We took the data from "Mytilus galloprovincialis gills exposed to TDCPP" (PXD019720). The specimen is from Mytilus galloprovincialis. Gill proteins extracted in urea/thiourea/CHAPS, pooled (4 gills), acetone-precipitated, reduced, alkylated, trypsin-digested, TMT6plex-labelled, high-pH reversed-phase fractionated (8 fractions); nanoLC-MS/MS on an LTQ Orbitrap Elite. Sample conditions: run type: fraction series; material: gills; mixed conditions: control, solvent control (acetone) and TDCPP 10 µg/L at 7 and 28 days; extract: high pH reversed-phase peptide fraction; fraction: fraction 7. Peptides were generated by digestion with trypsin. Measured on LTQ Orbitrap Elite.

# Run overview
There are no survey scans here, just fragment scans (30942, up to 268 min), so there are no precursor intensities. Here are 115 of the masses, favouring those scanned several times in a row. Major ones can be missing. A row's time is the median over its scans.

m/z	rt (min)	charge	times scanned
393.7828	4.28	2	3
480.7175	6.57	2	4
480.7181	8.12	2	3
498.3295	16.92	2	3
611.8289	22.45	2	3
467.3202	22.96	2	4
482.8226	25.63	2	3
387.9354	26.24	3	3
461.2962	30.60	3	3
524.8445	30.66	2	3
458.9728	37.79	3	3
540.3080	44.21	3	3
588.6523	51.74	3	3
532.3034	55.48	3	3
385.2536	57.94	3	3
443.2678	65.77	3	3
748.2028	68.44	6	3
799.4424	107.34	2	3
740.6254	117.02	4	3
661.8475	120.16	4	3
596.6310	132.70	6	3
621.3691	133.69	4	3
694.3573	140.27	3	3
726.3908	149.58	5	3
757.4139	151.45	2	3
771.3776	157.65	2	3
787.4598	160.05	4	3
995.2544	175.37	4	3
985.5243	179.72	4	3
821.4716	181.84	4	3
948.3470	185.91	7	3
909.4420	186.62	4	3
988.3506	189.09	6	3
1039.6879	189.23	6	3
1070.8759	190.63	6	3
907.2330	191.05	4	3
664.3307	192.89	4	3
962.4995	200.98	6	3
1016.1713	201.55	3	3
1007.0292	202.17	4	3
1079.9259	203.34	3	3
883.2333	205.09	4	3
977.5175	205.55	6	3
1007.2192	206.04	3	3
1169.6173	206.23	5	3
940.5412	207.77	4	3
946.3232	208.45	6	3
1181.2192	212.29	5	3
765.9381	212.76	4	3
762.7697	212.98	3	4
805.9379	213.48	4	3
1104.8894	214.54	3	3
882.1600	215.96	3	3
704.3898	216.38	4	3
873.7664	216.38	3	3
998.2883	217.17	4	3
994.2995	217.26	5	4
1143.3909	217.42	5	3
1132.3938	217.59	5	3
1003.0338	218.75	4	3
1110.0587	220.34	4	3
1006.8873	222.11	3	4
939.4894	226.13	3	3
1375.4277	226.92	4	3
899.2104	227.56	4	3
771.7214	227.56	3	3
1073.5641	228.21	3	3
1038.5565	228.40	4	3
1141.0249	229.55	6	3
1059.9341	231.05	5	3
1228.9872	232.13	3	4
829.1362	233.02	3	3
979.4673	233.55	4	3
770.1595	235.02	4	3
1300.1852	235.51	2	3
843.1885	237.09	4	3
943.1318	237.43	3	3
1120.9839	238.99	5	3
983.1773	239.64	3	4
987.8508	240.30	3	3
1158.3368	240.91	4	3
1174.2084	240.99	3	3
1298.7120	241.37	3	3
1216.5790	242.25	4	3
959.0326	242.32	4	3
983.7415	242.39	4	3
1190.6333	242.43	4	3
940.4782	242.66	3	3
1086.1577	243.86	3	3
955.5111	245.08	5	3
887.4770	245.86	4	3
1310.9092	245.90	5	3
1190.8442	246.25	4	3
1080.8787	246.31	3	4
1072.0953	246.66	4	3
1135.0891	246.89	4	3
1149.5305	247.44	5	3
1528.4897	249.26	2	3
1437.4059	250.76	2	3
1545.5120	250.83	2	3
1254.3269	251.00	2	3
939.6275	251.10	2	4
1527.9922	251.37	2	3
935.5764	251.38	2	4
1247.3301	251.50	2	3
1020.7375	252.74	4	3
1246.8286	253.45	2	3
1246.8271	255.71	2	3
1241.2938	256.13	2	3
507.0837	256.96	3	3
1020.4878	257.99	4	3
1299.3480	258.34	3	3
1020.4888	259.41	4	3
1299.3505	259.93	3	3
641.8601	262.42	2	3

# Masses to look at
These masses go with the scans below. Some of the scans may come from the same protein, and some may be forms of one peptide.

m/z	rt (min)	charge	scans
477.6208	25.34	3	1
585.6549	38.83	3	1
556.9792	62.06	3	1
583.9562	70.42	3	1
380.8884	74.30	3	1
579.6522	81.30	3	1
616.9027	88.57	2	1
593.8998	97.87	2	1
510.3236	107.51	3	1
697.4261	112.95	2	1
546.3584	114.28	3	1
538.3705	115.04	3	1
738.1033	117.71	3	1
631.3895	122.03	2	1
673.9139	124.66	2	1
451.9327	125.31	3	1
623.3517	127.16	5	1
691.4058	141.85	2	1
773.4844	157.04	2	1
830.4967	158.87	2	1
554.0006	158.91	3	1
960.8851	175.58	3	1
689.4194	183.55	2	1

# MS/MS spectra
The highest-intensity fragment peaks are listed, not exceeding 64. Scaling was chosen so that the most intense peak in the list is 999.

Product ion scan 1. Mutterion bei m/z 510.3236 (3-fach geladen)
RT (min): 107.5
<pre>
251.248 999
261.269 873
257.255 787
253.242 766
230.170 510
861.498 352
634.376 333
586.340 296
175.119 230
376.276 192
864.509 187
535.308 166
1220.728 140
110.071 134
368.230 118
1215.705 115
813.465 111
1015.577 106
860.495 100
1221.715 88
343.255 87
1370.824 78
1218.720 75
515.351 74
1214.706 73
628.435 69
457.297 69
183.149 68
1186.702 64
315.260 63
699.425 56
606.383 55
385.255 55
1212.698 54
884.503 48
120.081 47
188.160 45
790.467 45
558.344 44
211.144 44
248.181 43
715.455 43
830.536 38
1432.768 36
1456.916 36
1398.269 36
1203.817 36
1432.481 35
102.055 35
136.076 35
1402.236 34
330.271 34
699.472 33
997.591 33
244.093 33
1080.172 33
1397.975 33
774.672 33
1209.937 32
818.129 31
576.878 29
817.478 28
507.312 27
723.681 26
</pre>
Labelled peaks: 376.276 (y1), 830.536 (y5), 1186.702 (y8), 343.255 (b1), 457.297 (b2), 586.340 (b3), 699.425 (b4), 813.465 (b5), 884.503 (b6), 997.591 (b7), 515.351 (y2-NH3), 628.435 (y3-NH3), 699.472 (y4-NH3), 315.260 (a1), 558.344 (a3), 102.055 (immonium E), 230.170 (cleaved tag)
Peptide: [+229.1629]-LNELNALRK[+229.1629]
Assignment confidence: highly likely
Source protein: Coiled-coil domain-containing protein 40 (MGAL_10B003440, A0A8B6EYH3)

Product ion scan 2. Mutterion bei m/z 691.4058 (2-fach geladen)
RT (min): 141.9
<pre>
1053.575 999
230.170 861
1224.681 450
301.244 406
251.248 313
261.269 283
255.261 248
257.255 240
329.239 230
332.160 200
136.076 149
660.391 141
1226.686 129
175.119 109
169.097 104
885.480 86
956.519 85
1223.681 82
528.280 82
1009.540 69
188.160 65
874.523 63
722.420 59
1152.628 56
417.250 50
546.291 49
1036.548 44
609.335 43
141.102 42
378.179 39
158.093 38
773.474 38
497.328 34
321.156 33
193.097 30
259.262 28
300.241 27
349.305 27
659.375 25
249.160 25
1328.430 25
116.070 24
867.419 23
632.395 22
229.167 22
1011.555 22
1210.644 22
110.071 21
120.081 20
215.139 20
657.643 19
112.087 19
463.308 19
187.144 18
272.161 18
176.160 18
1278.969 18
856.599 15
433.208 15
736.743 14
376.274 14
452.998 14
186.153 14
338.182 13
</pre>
Labelled peaks: 175.119 (y1), 338.182 (y2), 609.335 (y5), 722.420 (y6), 885.480 (y7), 956.519 (y8), 1053.575 (y9), 329.239 (b1), 497.328 (b3), 660.391 (b4), 773.474 (b5), 874.523 (b6), 158.093 (y1-NH3), 321.156 (y2-NH3), 378.179 (y3-NH3), 1036.548 (y9-NH3), 301.244 (a1), 632.395 (a4), 272.161 (internal TLG), 332.160 (internal PAY), 546.291 (internal PAYIT), 659.375 (internal PAYITL), 112.087 (immonium R-NH3), 136.076 (immonium Y), 230.170 (cleaved tag)
Peptide: [+229.1629]-VPAYITLGYR
Assignment confidence: almost certain
Source protein: BTB domain-containing protein (MGAL_10B046751, A0A8B6D188)

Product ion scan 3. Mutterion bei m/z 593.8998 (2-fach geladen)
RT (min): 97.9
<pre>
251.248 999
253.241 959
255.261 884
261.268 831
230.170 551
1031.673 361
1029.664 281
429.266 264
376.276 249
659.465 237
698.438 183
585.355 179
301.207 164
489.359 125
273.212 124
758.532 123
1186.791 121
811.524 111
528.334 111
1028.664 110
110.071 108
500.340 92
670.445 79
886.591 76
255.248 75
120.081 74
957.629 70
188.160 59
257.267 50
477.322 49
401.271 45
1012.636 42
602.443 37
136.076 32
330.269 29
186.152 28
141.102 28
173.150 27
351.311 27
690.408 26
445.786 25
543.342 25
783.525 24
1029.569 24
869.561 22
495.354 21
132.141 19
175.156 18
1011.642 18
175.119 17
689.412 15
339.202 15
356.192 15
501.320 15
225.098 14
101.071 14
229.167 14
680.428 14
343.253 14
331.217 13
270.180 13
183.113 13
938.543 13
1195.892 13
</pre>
Labelled peaks: 376.276 (y1), 489.359 (y2), 602.443 (y3), 659.465 (y4), 758.532 (y5), 886.591 (y6), 301.207 (b1), 429.266 (b2), 528.334 (b3), 585.355 (b4), 698.438 (b5), 811.524 (b6), 869.561 (y6-NH3), 680.428 (b5-H2O), 273.212 (a1), 401.271 (a2), 500.340 (a3), 670.445 (a5), 783.525 (a6), 1186.791 (precursor), 270.180 (internal VGL), 101.071 (immonium Q), 230.170 (cleaved tag)
Peptide: [+229.1629]-AQVGLIK[+229.1629]
Assignment confidence: almost certain
Source protein: Collagen, type VI, alpha (MGAL_10B046108, A0A8B6EL31)

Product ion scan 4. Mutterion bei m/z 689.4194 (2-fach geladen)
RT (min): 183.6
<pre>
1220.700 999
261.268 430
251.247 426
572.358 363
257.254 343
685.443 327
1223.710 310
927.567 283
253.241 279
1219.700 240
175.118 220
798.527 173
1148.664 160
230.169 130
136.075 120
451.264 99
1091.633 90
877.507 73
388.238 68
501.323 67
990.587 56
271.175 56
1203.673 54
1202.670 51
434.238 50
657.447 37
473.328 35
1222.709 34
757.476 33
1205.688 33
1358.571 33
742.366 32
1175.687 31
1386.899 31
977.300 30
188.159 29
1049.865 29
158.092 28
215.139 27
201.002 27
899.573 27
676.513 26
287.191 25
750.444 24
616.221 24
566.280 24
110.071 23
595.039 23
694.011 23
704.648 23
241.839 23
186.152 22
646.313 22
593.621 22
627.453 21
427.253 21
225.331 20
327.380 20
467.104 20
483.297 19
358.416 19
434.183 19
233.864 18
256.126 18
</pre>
Labelled peaks: 175.118 (y1), 451.264 (y3), 877.507 (y7), 990.587 (y8), 1091.633 (y9), 287.191 (b1), 388.238 (b2), 501.323 (b3), 572.358 (b4), 685.443 (b5), 798.527 (b6), 927.567 (b7), 158.092 (y1-NH3), 271.175 (y2-NH3), 434.238 (y3-NH3), 473.328 (a3), 657.447 (a5), 899.573 (a7), 427.253 (internal ALLE), 136.075 (immonium Y), 230.169 (cleaved tag)
Peptide: [+229.1629]-GTLALLEYLR
Assignment confidence: almost certain
Source protein: Disease resistance R13L4/SHOC-2-like LRR domain-containing protein (MGAL_10B024349, A0A8B6CF87)

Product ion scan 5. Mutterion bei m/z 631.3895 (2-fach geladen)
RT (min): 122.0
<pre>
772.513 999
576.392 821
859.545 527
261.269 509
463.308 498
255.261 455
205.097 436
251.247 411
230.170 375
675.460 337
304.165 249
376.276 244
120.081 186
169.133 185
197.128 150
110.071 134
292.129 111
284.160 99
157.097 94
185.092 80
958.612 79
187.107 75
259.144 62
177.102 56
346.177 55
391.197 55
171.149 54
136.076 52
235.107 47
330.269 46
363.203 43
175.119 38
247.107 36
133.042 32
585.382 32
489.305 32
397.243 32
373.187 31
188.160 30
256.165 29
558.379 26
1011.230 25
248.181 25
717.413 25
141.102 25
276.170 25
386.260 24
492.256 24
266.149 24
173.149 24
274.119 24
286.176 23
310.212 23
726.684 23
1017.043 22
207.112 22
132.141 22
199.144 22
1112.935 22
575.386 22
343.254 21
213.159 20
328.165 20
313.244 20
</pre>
Labelled peaks: 376.276 (y1), 463.308 (y2), 576.392 (y3), 675.460 (y4), 772.513 (y5), 859.545 (y6), 958.612 (y7), 205.097 (b2), 304.165 (b3), 558.379 (y3-H2O), 177.102 (a2), 276.170 (a3), 157.097 (internal GV), 169.133 (internal PV-CO), 171.149 (internal VV-CO), 185.092 (internal SP), 187.107 (internal VS), 197.128 (internal PV), 199.144 (internal VV), 213.159 (internal VL), 256.165 (internal GVV), 266.149 (internal VSP-H2O), 284.160 (internal VSP), 286.176 (internal VVS), 310.212 (internal PVL), 397.243 (internal SPVL), 120.081 (immonium F), 230.170 (cleaved tag)
Peptide: FGVVSPVLSK[+229.1629]
Assignment confidence: almost certain
Source protein: SAP domain-containing ribonucleoprotein (MGAL_10B071149, A0A8B6HJ30)

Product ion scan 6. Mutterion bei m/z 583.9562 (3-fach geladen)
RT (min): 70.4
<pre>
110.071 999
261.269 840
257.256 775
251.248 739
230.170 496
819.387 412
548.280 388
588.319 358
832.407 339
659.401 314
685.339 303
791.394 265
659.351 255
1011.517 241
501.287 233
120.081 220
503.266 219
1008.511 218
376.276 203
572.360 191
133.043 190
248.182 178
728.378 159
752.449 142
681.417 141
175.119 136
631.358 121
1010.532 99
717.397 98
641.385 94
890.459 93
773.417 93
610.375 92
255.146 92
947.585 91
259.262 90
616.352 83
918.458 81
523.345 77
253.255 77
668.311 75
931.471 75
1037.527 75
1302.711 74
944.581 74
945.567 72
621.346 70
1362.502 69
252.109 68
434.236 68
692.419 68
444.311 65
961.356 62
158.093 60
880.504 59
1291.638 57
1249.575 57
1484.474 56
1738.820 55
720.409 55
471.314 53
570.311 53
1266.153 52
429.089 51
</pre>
Labelled peaks: 175.119 (y1), 434.236 (y4), 548.280 (y5), 685.339 (y6), 832.407 (y7), 931.471 (y8), 1249.575 (y11), 501.287 (b3), 588.319 (b4), 659.351 (b5), 819.387 (b6), 918.458 (b7), 158.093 (y1-NH3), 668.311 (y6-NH3), 570.311 (b4-H2O), 631.358 (a5), 791.394 (a6), 890.459 (a7), 110.071 (immonium H), 120.081 (immonium F), 133.043 (immonium C(cam)), 230.170 (cleaved tag)
Peptide: [+229.1629]-GVDSAC[+57.0215]VFHNASTR
Assignment confidence: almost certain
Source protein: Delta-1-pyrroline-5-carboxylate synthase (MGAL_10B091555, A0A8B6DT57)
Likely co-fragmented peptide: [+229.1629]-IQTSHAQAASFK[+229.1629] (3+), giving 376.276 (y1), 471.314 (b2), 523.345 (y2), 572.360 (b3), 610.375 (y3), 681.417 (y4), 752.449 (y5), 880.504 (y6)

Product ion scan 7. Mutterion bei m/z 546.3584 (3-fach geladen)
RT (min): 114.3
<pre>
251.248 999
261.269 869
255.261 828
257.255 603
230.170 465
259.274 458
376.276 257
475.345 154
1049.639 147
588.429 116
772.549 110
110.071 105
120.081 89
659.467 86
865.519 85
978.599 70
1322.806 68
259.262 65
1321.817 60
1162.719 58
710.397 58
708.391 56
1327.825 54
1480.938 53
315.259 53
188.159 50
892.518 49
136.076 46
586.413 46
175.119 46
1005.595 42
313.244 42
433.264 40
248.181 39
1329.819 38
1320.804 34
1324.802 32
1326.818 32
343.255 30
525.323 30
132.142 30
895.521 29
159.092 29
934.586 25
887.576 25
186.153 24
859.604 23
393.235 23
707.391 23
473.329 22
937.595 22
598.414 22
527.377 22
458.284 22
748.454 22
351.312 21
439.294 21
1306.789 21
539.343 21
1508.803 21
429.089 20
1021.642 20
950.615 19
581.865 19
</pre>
Labelled peaks: 376.276 (y1), 475.345 (y2), 588.429 (y3), 659.467 (y4), 772.549 (y5), 887.576 (y6), 865.519 (b3), 433.264 (b3^2+), 978.599 (b4), 1049.639 (b5), 525.323 (b5^2+), 1162.719 (b6), 581.865 (b6^2+), 1021.642 (a5), 136.076 (immonium Y), 230.170 (cleaved tag)
Peptide: [+229.1629]-K[+229.1629]YDLALVK[+229.1629]
Assignment confidence: almost certain
Source protein: Uncharacterized protein (MGAL_10B000522, A0A8B6GVM5)

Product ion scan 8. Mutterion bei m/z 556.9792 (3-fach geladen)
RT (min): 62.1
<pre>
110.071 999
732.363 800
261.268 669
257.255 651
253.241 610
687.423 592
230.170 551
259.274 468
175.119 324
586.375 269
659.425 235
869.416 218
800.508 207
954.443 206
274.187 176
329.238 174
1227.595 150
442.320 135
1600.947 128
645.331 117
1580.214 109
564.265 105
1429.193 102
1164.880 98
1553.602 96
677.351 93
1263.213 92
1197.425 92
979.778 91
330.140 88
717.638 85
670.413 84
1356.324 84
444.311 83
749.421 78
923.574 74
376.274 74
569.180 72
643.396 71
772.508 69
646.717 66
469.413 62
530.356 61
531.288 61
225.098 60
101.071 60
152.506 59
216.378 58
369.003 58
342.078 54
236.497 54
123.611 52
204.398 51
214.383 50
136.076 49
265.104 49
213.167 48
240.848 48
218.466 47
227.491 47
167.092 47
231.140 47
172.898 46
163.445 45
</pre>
Labelled peaks: 175.119 (y1), 274.187 (y2), 531.288 (y4), 645.331 (y5), 732.363 (y6), 869.416 (y7), 1227.595 (y11), 329.238 (b1), 442.320 (b2), 586.375 (b4), 687.423 (b5), 800.508 (b6), 659.425 (a5), 772.508 (a6), 330.140 (internal SNQ), 101.071 (immonium Q), 110.071 (immonium H), 230.170 (cleaved tag)
Peptide: [+229.1629]-VISGTLHSNQEVR
Assignment confidence: almost certain
Source protein: 116 kDa U5 small nuclear ribonucleoprotein component (MGAL_10B004297, A0A8B6CI49)

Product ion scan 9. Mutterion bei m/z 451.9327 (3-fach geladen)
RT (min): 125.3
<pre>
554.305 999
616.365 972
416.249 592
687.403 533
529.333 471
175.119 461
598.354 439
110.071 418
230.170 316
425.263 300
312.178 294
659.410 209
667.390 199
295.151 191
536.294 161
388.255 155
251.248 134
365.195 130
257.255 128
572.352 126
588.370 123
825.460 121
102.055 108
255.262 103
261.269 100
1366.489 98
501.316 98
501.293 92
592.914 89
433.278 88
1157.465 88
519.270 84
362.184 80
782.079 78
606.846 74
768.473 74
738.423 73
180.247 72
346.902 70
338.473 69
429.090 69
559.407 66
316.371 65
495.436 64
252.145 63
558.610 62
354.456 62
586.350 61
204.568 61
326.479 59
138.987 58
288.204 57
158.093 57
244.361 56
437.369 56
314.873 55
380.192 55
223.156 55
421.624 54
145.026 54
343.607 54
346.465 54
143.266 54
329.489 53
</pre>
Labelled peaks: 175.119 (y1), 312.178 (y2), 425.263 (y3), 554.305 (y4), 667.390 (y5), 738.423 (y6), 825.460 (y7), 416.249 (b1), 529.333 (b2), 616.365 (b3), 687.403 (b4), 158.093 (y1-NH3), 295.151 (y2-NH3), 536.294 (y4-H2O), 598.354 (b3-H2O), 388.255 (a1), 588.370 (a3), 659.410 (a4), 362.184 (internal ELH-H2O), 380.192 (internal ELH), 102.055 (immonium E), 110.071 (immonium H), 230.170 (cleaved tag)
Peptide: [+229.1629]-WISAIELHR
Assignment confidence: almost certain
Source protein: Collagen type IV alpha-3-binding protein (MGAL_10B081543, A0A8B6HS35)

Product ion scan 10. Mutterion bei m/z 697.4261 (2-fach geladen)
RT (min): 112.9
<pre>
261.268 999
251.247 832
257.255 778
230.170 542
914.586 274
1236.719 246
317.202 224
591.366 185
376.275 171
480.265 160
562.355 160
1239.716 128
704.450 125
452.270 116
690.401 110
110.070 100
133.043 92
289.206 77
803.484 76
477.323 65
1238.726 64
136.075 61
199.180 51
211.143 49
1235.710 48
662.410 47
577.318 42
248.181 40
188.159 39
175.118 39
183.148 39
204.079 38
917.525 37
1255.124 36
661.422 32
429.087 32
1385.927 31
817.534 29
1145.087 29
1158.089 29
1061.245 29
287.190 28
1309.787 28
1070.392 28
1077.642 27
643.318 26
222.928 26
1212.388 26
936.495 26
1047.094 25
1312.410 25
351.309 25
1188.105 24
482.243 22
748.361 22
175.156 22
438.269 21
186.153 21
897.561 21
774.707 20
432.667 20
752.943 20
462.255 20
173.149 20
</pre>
Labelled peaks: 376.275 (y1), 477.323 (y2), 591.366 (y3), 704.450 (y4), 817.534 (y5), 914.586 (y6), 1077.642 (y7), 317.202 (b1), 480.265 (b2), 577.318 (b3), 690.401 (b4), 803.484 (b5), 917.525 (b6), 897.561 (y6-NH3), 462.255 (b2-H2O), 289.206 (a1), 452.270 (a2), 662.410 (a4), 438.269 (internal PLLN), 136.075 (immonium Y), 230.170 (cleaved tag)
Peptide: [+229.1629]-SYPLLNTK[+229.1629]
Assignment confidence: almost certain
Source protein: 116 kDa U5 small nuclear ribonucleoprotein component (MGAL_10B004297, A0A8B6CI49)

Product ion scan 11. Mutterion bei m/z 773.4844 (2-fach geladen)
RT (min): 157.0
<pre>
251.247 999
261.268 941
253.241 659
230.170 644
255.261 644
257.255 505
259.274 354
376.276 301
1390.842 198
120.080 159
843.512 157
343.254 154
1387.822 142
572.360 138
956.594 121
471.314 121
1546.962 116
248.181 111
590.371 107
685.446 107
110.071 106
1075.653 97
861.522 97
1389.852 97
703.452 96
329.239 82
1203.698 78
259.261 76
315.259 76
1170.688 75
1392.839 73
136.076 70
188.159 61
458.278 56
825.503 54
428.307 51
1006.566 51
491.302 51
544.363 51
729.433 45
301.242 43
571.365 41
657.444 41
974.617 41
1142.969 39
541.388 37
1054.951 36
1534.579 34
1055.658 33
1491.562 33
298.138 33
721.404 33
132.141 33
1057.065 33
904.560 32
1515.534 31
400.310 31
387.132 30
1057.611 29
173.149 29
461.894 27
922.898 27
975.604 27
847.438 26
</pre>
Labelled peaks: 376.276 (y1), 491.302 (y2), 590.371 (y3), 703.452 (y4), 861.522 (y6), 974.617 (y7), 1075.653 (y8), 343.254 (b1), 471.314 (b2), 572.360 (b3), 685.446 (b4), 843.512 (b6), 956.594 (b7), 1055.658 (b8), 1170.688 (b9), 825.503 (b6-H2O), 315.259 (a1), 544.363 (a3), 657.444 (a4), 230.170 (cleaved tag)
Peptide: [+229.1629]-LQTLSAIVDK[+229.1629]
Assignment confidence: almost certain
Source protein: Coiled-coil domain-containing protein 40 (MGAL_10B003440, A0A8B6EYH3)

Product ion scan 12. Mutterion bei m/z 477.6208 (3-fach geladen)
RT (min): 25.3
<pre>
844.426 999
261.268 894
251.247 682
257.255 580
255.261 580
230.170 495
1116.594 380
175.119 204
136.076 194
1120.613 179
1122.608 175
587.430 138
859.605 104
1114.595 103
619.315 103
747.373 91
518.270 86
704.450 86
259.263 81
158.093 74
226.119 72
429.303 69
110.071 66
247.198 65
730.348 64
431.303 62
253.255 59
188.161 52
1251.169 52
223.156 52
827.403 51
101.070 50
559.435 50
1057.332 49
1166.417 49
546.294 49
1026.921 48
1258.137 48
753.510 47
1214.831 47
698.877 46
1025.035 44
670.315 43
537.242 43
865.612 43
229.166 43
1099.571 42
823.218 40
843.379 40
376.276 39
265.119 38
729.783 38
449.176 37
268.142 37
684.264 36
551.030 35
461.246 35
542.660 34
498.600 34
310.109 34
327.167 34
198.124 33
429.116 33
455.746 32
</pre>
Labelled peaks: 175.119 (y1), 461.246 (y4), 518.270 (y5), 619.315 (y6), 747.373 (y7), 844.426 (y8), 587.430 (b1), 158.093 (y1-NH3), 730.348 (y7-NH3), 827.403 (y8-NH3), 559.435 (a1), 327.167 (internal PQT), 101.070 (immonium Q), 230.170 (cleaved tag)
Peptide: [+229.1629]-K[+229.1629]PQTGSAQR
Assignment confidence: almost certain
Source protein: 116 kDa U5 small nuclear ribonucleoprotein component (MGAL_10B004297, A0A8B6CI49)

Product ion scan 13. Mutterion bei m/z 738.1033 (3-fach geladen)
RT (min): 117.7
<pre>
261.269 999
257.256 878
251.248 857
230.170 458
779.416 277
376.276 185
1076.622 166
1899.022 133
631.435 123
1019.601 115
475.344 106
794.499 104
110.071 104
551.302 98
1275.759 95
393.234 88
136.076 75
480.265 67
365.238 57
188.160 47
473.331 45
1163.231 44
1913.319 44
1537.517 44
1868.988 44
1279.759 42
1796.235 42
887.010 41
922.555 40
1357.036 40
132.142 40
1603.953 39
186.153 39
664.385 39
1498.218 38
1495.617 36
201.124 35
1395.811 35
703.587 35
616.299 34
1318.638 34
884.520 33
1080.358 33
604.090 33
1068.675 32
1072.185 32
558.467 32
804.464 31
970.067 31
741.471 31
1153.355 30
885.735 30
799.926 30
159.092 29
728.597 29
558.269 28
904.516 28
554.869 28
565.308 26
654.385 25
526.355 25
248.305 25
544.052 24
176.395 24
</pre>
Labelled peaks: 376.276 (y1), 475.344 (y2), 631.435 (y4), 794.499 (y5), 922.555 (y7), 1019.601 (y8), 1076.622 (y9), 393.234 (b1), 480.265 (b2), 551.302 (b3), 664.385 (b4), 779.416 (b5), 365.238 (a1), 136.076 (immonium Y), 230.170 (cleaved tag)
Peptide: [+229.1629]-YSALDK[+229.1629]GPGAYGVVK[+229.1629]
Assignment confidence: almost certain
Source protein: Dynein axonemal assembly factor 5 TPR repeats domain-containing protein (MGAL_10B021926, A0A8B6HS34)

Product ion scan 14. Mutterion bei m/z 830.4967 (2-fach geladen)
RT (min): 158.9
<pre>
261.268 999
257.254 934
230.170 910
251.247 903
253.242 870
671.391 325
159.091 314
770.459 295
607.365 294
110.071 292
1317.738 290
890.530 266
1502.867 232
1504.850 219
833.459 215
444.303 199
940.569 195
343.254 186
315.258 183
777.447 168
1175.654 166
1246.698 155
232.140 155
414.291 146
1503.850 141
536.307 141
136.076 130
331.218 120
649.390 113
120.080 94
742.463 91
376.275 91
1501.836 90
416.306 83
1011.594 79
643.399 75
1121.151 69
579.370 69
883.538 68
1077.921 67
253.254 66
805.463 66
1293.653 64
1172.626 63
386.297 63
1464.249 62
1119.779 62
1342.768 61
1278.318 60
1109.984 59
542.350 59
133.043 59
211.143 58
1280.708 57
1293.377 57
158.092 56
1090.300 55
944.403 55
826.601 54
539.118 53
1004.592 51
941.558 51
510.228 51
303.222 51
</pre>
Labelled peaks: 376.275 (y1), 536.307 (y2), 649.390 (y3), 777.447 (y5), 890.530 (y6), 1175.654 (y9), 1246.698 (y10), 1317.738 (y11), 343.254 (b1), 414.291 (b2), 542.350 (b4), 671.391 (b5), 770.459 (b6), 883.538 (b7), 940.569 (b8), 1011.594 (b9), 315.258 (a1), 386.297 (a2), 643.399 (a5), 742.463 (a6), 133.043 (immonium C(cam)), 230.170 (cleaved tag)
Peptide: [+229.1629]-IAAGEVLGALC[+57.0215]K[+229.1629]
Assignment confidence: almost certain
Source protein: Dynein axonemal assembly factor 5 TPR repeats domain-containing protein (MGAL_10B021926, A0A8B6HS34)

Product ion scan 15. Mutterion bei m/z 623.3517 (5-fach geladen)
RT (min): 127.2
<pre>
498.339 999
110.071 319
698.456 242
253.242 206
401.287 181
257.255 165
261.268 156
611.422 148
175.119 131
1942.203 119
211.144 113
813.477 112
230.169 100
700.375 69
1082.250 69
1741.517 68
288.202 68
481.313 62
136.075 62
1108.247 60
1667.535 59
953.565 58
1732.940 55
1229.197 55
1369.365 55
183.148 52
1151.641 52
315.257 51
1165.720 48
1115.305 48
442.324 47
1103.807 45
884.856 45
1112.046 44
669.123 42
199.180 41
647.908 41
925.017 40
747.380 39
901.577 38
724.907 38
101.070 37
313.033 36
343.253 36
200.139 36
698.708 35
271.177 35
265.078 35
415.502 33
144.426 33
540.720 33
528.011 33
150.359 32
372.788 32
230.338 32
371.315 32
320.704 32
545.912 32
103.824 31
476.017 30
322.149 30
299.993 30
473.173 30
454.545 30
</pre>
Labelled peaks: 175.119 (y1), 288.202 (y2), 401.287 (y3), 498.339 (y4), 611.422 (y5), 698.456 (y6), 813.477 (y7), 343.253 (b1), 442.324 (b2), 647.908 (b8^2+), 271.177 (y2-NH3), 481.313 (y4-NH3), 315.257 (a1), 183.148 (internal LP-CO), 211.144 (internal LP), 101.070 (immonium Q), 110.071 (immonium H), 230.169 (cleaved tag)
Peptide: [+229.1629]-LVSK[+229.1629]PVPDHQFHVDNQDSLPLIR
Assignment confidence: highly likely
Source protein: Collagen, type VI, alpha (MGAL_10B046108, A0A8B6EL31)

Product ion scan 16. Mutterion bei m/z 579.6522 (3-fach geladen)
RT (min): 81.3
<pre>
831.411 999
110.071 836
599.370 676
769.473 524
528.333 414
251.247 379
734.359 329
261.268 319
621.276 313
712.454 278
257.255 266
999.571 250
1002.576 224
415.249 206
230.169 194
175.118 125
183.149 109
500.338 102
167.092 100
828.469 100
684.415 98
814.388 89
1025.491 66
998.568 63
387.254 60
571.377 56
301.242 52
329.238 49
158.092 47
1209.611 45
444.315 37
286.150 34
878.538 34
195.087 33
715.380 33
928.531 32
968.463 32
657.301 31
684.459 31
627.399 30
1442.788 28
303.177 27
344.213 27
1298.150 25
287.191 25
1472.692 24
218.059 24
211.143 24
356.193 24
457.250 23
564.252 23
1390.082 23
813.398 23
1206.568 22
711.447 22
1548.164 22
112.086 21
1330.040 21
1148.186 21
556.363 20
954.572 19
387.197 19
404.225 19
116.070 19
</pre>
Labelled peaks: 175.118 (y1), 303.177 (y3), 404.225 (y4), 564.252 (y5), 621.276 (y6), 734.359 (y7), 831.411 (y8), 968.463 (y9), 1025.491 (y10), 1209.611 (y12), 287.191 (b1), 344.213 (b2), 415.249 (b3), 528.333 (b4), 599.370 (b5), 712.454 (b6), 769.473 (b7), 158.092 (y1-NH3), 286.150 (y3-NH3), 387.197 (y4-NH3), 813.398 (y8-H2O), 814.388 (y8-NH3), 387.254 (a3), 500.338 (a4), 571.377 (a5), 684.459 (a6), 167.092 (internal GH-CO), 183.149 (internal PL-CO), 195.087 (internal GH), 211.143 (internal PL), 218.059 (internal GC[+57.0215]), 110.071 (immonium H), 112.086 (immonium R-NH3), 230.169 (cleaved tag)
Peptide: [+229.1629]-GGAIALGHPLGC[+57.0215]TGAR
Assignment confidence: almost certain
Source protein: Acetyl-CoA acyltransferase 1 (MGAL_10B056390, A0A8B6GH19)

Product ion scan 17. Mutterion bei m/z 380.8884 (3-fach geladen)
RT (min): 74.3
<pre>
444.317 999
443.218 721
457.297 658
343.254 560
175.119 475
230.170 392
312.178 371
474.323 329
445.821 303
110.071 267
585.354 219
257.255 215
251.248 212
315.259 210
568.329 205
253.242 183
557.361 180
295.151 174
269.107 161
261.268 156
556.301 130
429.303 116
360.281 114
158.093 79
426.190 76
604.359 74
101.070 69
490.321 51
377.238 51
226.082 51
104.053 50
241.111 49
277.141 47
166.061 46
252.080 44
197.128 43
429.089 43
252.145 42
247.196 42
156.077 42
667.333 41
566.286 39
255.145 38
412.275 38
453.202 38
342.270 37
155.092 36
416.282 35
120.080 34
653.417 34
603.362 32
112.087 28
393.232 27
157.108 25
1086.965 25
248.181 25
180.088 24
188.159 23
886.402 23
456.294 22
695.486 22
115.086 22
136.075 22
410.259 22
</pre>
Labelled peaks: 175.119 (y1), 312.178 (y2), 443.218 (y3), 556.301 (y4), 343.254 (b1), 457.297 (b2), 585.354 (b3), 157.108 (y1-H2O), 158.093 (y1-NH3), 295.151 (y2-NH3), 426.190 (y3-NH3), 667.333 (y5-NH3), 568.329 (b3-NH3), 315.259 (a1), 429.303 (a2), 557.361 (a3), 241.111 (internal MH-CO), 269.107 (internal MH), 101.070 (immonium Q), 104.053 (immonium M), 110.071 (immonium H), 112.087 (immonium R-NH3), 230.170 (cleaved tag)
Peptide: [+229.1629]-LNQLMHR
Assignment confidence: highly likely
Source protein: Coiled-coil domain-containing protein 40 (MGAL_10B003440, A0A8B6EYH3)

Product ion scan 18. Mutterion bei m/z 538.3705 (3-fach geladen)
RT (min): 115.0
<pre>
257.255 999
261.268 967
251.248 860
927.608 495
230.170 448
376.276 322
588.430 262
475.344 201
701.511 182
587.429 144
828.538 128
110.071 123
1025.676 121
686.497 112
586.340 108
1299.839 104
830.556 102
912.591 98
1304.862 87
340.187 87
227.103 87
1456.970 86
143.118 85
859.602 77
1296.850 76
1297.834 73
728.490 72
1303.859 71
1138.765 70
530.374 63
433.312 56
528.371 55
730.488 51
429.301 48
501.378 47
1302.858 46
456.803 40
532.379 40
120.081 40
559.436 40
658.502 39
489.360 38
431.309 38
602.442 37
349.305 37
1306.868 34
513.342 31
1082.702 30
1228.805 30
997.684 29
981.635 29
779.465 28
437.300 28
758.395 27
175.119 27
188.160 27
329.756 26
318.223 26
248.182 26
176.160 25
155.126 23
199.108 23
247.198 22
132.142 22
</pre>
Labelled peaks: 376.276 (y1), 475.344 (y2), 588.430 (y3), 701.511 (y4), 830.556 (y5), 927.608 (y6), 587.429 (b1), 686.497 (b2), 912.591 (b4), 456.803 (b4^2+), 1025.676 (b5), 513.342 (b5^2+), 1138.765 (b6), 559.436 (a1), 658.502 (a2), 997.684 (a5), 340.187 (internal PEL), 230.170 (cleaved tag)
Peptide: [+229.1629]-K[+229.1629]VPELLVK[+229.1629]
Assignment confidence: almost certain
Source protein: Prenylcysteine oxidase / farnesylcysteine lyase (MGAL_10B029304, A0A8B6ET55)

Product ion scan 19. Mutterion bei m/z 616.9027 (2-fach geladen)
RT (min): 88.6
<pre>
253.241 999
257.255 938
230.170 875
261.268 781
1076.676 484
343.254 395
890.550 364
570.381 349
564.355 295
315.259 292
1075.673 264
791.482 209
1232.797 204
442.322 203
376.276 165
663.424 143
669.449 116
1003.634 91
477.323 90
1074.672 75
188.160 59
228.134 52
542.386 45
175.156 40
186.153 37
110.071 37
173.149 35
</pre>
Labelled peaks: 376.276 (y1), 477.323 (y2), 564.355 (y3), 663.424 (y4), 791.482 (y5), 890.550 (y6), 343.254 (b1), 442.322 (b2), 570.381 (b3), 669.449 (b4), 315.259 (a1), 542.386 (a3), 1232.797 (precursor), 230.170 (cleaved tag)
Peptide: [+229.1629]-IVQVSTK[+229.1629]
Assignment confidence: almost certain
Source protein: Collagen, type VI, alpha (MGAL_10B046108, A0A8B6EL31)

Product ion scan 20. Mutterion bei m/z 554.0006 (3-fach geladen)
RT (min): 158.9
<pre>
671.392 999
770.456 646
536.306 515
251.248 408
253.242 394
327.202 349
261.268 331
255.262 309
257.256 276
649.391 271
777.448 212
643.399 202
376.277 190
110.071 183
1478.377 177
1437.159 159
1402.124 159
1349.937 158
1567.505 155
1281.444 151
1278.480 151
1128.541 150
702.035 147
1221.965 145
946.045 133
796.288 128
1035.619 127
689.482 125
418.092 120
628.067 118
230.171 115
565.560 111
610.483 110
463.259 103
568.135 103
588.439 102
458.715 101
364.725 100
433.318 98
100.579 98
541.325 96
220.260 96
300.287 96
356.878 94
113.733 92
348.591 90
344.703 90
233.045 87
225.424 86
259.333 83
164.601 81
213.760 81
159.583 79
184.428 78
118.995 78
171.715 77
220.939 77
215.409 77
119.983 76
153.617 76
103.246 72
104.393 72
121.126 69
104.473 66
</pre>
The same neutral mass as scan 14, in a different charge state and at about the same time. The peaks in common include scan 14's b5, b6, y1, y2, y3 and y5.
Labelled peaks: 376.277 (y1), 536.306 (y2), 649.391 (y3), 777.448 (y5), 671.392 (b5), 770.456 (b6), 643.399 (a5), 230.171 (cleaved tag)
Peptide: [+229.1629]-IAAGEVLGALC[+57.0215]K[+229.1629]
Assignment confidence: almost certain
Source protein: Dynein axonemal assembly factor 5 TPR repeats domain-containing protein (MGAL_10B021926, A0A8B6HS34)

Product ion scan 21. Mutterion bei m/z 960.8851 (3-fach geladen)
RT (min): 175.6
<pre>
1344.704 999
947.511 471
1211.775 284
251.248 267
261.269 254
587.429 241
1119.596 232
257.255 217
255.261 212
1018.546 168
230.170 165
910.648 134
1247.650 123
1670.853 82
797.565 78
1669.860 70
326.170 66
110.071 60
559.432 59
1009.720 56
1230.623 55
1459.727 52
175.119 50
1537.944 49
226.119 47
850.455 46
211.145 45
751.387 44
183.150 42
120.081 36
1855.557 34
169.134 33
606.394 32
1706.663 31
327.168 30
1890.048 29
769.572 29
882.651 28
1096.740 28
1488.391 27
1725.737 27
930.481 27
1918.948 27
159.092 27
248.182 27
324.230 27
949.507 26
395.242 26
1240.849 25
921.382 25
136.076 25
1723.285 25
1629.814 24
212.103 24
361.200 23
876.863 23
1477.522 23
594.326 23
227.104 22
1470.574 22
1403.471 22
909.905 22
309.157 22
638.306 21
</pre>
Labelled peaks: 175.119 (y1), 361.200 (y2), 638.306 (y4), 751.387 (y5), 850.455 (y6), 947.511 (y7), 1018.546 (y8), 1119.596 (y9), 1247.650 (y10), 1344.704 (y11), 1459.727 (y12), 1669.860 (y14), 587.429 (b1), 797.565 (b3), 910.648 (b4), 1009.720 (b5), 1096.740 (b6), 1211.775 (b7), 606.394 (b7^2+), 930.481 (y7-NH3), 1230.623 (y10-NH3), 559.432 (a1), 769.572 (a3), 882.651 (a4), 183.150 (internal PI-CO), 211.145 (internal PI), 226.119 (internal PQ), 309.157 (internal PQT-H2O), 324.230 (internal PII), 326.170 (internal DPL), 327.168 (internal PQT), 594.326 (internal PQTAPV), 136.076 (immonium Y), 159.092 (immonium W), 230.170 (cleaved tag), 1670.853 (y14 M+1)
Peptide: [+229.1629]-K[+229.1629]PIIVSDPLDPQTAPVIYNWR
Assignment confidence: almost certain
Source protein: PLAC domain-containing protein (MGAL_10B015494, A0A8B6BF67)

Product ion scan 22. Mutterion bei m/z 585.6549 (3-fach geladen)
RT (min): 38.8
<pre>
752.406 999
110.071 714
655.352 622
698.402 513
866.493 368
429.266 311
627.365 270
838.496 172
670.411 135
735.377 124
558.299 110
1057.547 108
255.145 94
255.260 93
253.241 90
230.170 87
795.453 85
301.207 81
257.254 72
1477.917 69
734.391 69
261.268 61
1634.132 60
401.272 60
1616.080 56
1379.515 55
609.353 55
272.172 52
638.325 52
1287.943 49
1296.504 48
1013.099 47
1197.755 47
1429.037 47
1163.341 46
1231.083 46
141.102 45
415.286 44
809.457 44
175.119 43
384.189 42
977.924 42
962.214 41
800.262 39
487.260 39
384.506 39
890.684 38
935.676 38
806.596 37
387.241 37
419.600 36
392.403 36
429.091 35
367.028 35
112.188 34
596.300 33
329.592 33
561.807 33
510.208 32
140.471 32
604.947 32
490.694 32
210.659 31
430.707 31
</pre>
Labelled peaks: 175.119 (y1), 272.172 (y2), 487.260 (y4), 558.299 (y5), 655.352 (y6), 752.406 (y7), 1057.547 (y10), 301.207 (b1), 429.266 (b2), 627.365 (b4), 698.402 (b5), 795.453 (b6), 866.493 (b7), 255.145 (y2-NH3), 638.325 (y6-NH3), 734.391 (y7-H2O), 735.377 (y7-NH3), 609.353 (b4-H2O), 401.272 (a2), 670.411 (a5), 838.496 (a7), 384.189 (internal PASQ), 110.071 (immonium H), 230.170 (cleaved tag)
Peptide: [+229.1629]-AQPTAPAHPPASQPR
Assignment confidence: almost certain
Source protein: CHCH domain-containing protein (AM593_01621, A0A3L5TTZ7)

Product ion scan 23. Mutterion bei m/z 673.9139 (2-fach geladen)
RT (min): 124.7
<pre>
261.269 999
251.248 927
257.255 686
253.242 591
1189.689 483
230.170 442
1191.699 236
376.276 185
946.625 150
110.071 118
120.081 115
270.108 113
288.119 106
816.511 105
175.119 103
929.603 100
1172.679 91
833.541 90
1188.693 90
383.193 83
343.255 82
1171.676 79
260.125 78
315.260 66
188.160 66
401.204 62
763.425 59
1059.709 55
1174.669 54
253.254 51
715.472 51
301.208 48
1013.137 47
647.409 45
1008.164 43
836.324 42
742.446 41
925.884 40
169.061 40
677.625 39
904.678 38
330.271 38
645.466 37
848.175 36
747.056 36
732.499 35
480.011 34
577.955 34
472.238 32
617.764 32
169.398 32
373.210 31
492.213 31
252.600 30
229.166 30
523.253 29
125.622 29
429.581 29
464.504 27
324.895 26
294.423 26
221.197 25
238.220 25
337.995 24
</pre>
Labelled peaks: 175.119 (y1), 645.466 (y3), 732.499 (y4), 833.541 (y5), 946.625 (y6), 1059.709 (y7), 288.119 (b3), 401.204 (b4), 715.472 (y4-NH3), 816.511 (y5-NH3), 929.603 (y6-NH3), 169.061 (b2-H2O), 270.108 (b3-H2O), 383.193 (b4-H2O), 260.125 (a3), 373.210 (a4), 230.170 (cleaved tag)
Peptide: [+42.0106]-SGTILTSLK[+229.1629]R
Assignment confidence: almost certain
Source protein: Nuclear cap-binding protein subunit 2 (MGAL_10B043436, A0A8B6HBP5)

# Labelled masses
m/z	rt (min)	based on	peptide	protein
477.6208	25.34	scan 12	[+229.1629]-K[+229.1629]PQTGSAQR	116 kDa U5 small nuclear ribonucleoprotein component (A0A8B6CI49)
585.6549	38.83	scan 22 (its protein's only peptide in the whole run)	[+229.1629]-AQPTAPAHPPASQPR	CHCH domain-containing protein (A0A3L5TTZ7) (rests on one peptide)
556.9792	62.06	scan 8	[+229.1629]-VISGTLHSNQEVR	116 kDa U5 small nuclear ribonucleoprotein component (A0A8B6CI49)
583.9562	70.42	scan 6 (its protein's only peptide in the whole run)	[+229.1629]-GVDSAC[+57.0215]VFHNASTR	Delta-1-pyrroline-5-carboxylate synthase (A0A8B6DT57) (rests on one peptide)
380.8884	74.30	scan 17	[+229.1629]-LNQLMHR	Coiled-coil domain-containing protein 40 (A0A8B6EYH3)
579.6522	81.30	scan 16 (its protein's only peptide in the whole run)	[+229.1629]-GGAIALGHPLGC[+57.0215]TGAR	Acetyl-CoA acyltransferase 1 (A0A8B6GH19) (rests on one peptide)
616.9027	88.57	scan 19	[+229.1629]-IVQVSTK[+229.1629]	Collagen, type VI, alpha (A0A8B6EL31)
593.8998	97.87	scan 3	[+229.1629]-AQVGLIK[+229.1629]	Collagen, type VI, alpha (A0A8B6EL31)
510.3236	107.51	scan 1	[+229.1629]-LNELNALRK[+229.1629]	Coiled-coil domain-containing protein 40 (A0A8B6EYH3)
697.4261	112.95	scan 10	[+229.1629]-SYPLLNTK[+229.1629]	116 kDa U5 small nuclear ribonucleoprotein component (A0A8B6CI49)
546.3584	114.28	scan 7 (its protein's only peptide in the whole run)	[+229.1629]-K[+229.1629]YDLALVK[+229.1629]	Uncharacterized protein (A0A8B6GVM5) (rests on one peptide)
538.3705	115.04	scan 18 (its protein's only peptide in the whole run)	[+229.1629]-K[+229.1629]VPELLVK[+229.1629]	Prenylcysteine oxidase / farnesylcysteine lyase (A0A8B6ET55) (rests on one peptide)
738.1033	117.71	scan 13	[+229.1629]-YSALDK[+229.1629]GPGAYGVVK[+229.1629]	Dynein axonemal assembly factor 5 TPR repeats domain-containing protein (A0A8B6HS34)
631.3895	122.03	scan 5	FGVVSPVLSK[+229.1629]	SAP domain-containing ribonucleoprotein (A0A8B6HJ30)
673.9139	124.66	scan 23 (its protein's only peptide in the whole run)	[+42.0106]-SGTILTSLK[+229.1629]R	Nuclear cap-binding protein subunit 2 (A0A8B6HBP5) (rests on one peptide)
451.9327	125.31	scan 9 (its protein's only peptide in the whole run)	[+229.1629]-WISAIELHR	Collagen type IV alpha-3-binding protein (A0A8B6HS35) (rests on one peptide)
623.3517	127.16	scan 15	[+229.1629]-LVSK[+229.1629]PVPDHQFHVDNQDSLPLIR	Collagen, type VI, alpha (A0A8B6EL31)
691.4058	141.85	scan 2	[+229.1629]-VPAYITLGYR	BTB domain-containing protein (A0A8B6D188)
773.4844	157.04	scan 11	[+229.1629]-LQTLSAIVDK[+229.1629]	Coiled-coil domain-containing protein 40 (A0A8B6EYH3)
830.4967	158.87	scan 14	[+229.1629]-IAAGEVLGALC[+57.0215]K[+229.1629]	Dynein axonemal assembly factor 5 TPR repeats domain-containing protein (A0A8B6HS34)
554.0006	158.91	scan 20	[+229.1629]-IAAGEVLGALC[+57.0215]K[+229.1629]	Dynein axonemal assembly factor 5 TPR repeats domain-containing protein (A0A8B6HS34)
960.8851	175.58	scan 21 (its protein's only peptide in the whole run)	[+229.1629]-K[+229.1629]PIIVSDPLDPQTAPVIYNWR	PLAC domain-containing protein (A0A8B6BF67) (rests on one peptide)
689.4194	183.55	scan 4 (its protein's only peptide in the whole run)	[+229.1629]-GTLALLEYLR	Disease resistance R13L4/SHOC-2-like LRR domain-containing protein (A0A8B6CF87) (rests on one peptide)

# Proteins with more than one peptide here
- Scans 1, 11 and 17: 3 peptides of Coiled-coil domain-containing protein 40 (MGAL_10B003440, A0A8B6EYH3). These scans cover residues 138-146, 373-379 and 634-643 of its 671 residues.
- Scans 3, 15 and 19: 3 peptides of Collagen, type VI, alpha (MGAL_10B046108, A0A8B6EL31). These scans cover residues 283-289, 537-543 and 601-623 of its 913 residues.
- Scans 8, 10 and 12: 3 peptides of 116 kDa U5 small nuclear ribonucleoprotein component (MGAL_10B004297, A0A8B6CI49). These scans cover residues 364-372, 501-513 and 618-625 of its 977 residues.
- Scans 13, 14 and 20: 2 peptides of Dynein axonemal assembly factor 5 TPR repeats domain-containing protein (MGAL_10B021926, A0A8B6HS34). These scans cover residues 98-109 and 489-503 of its 677 residues.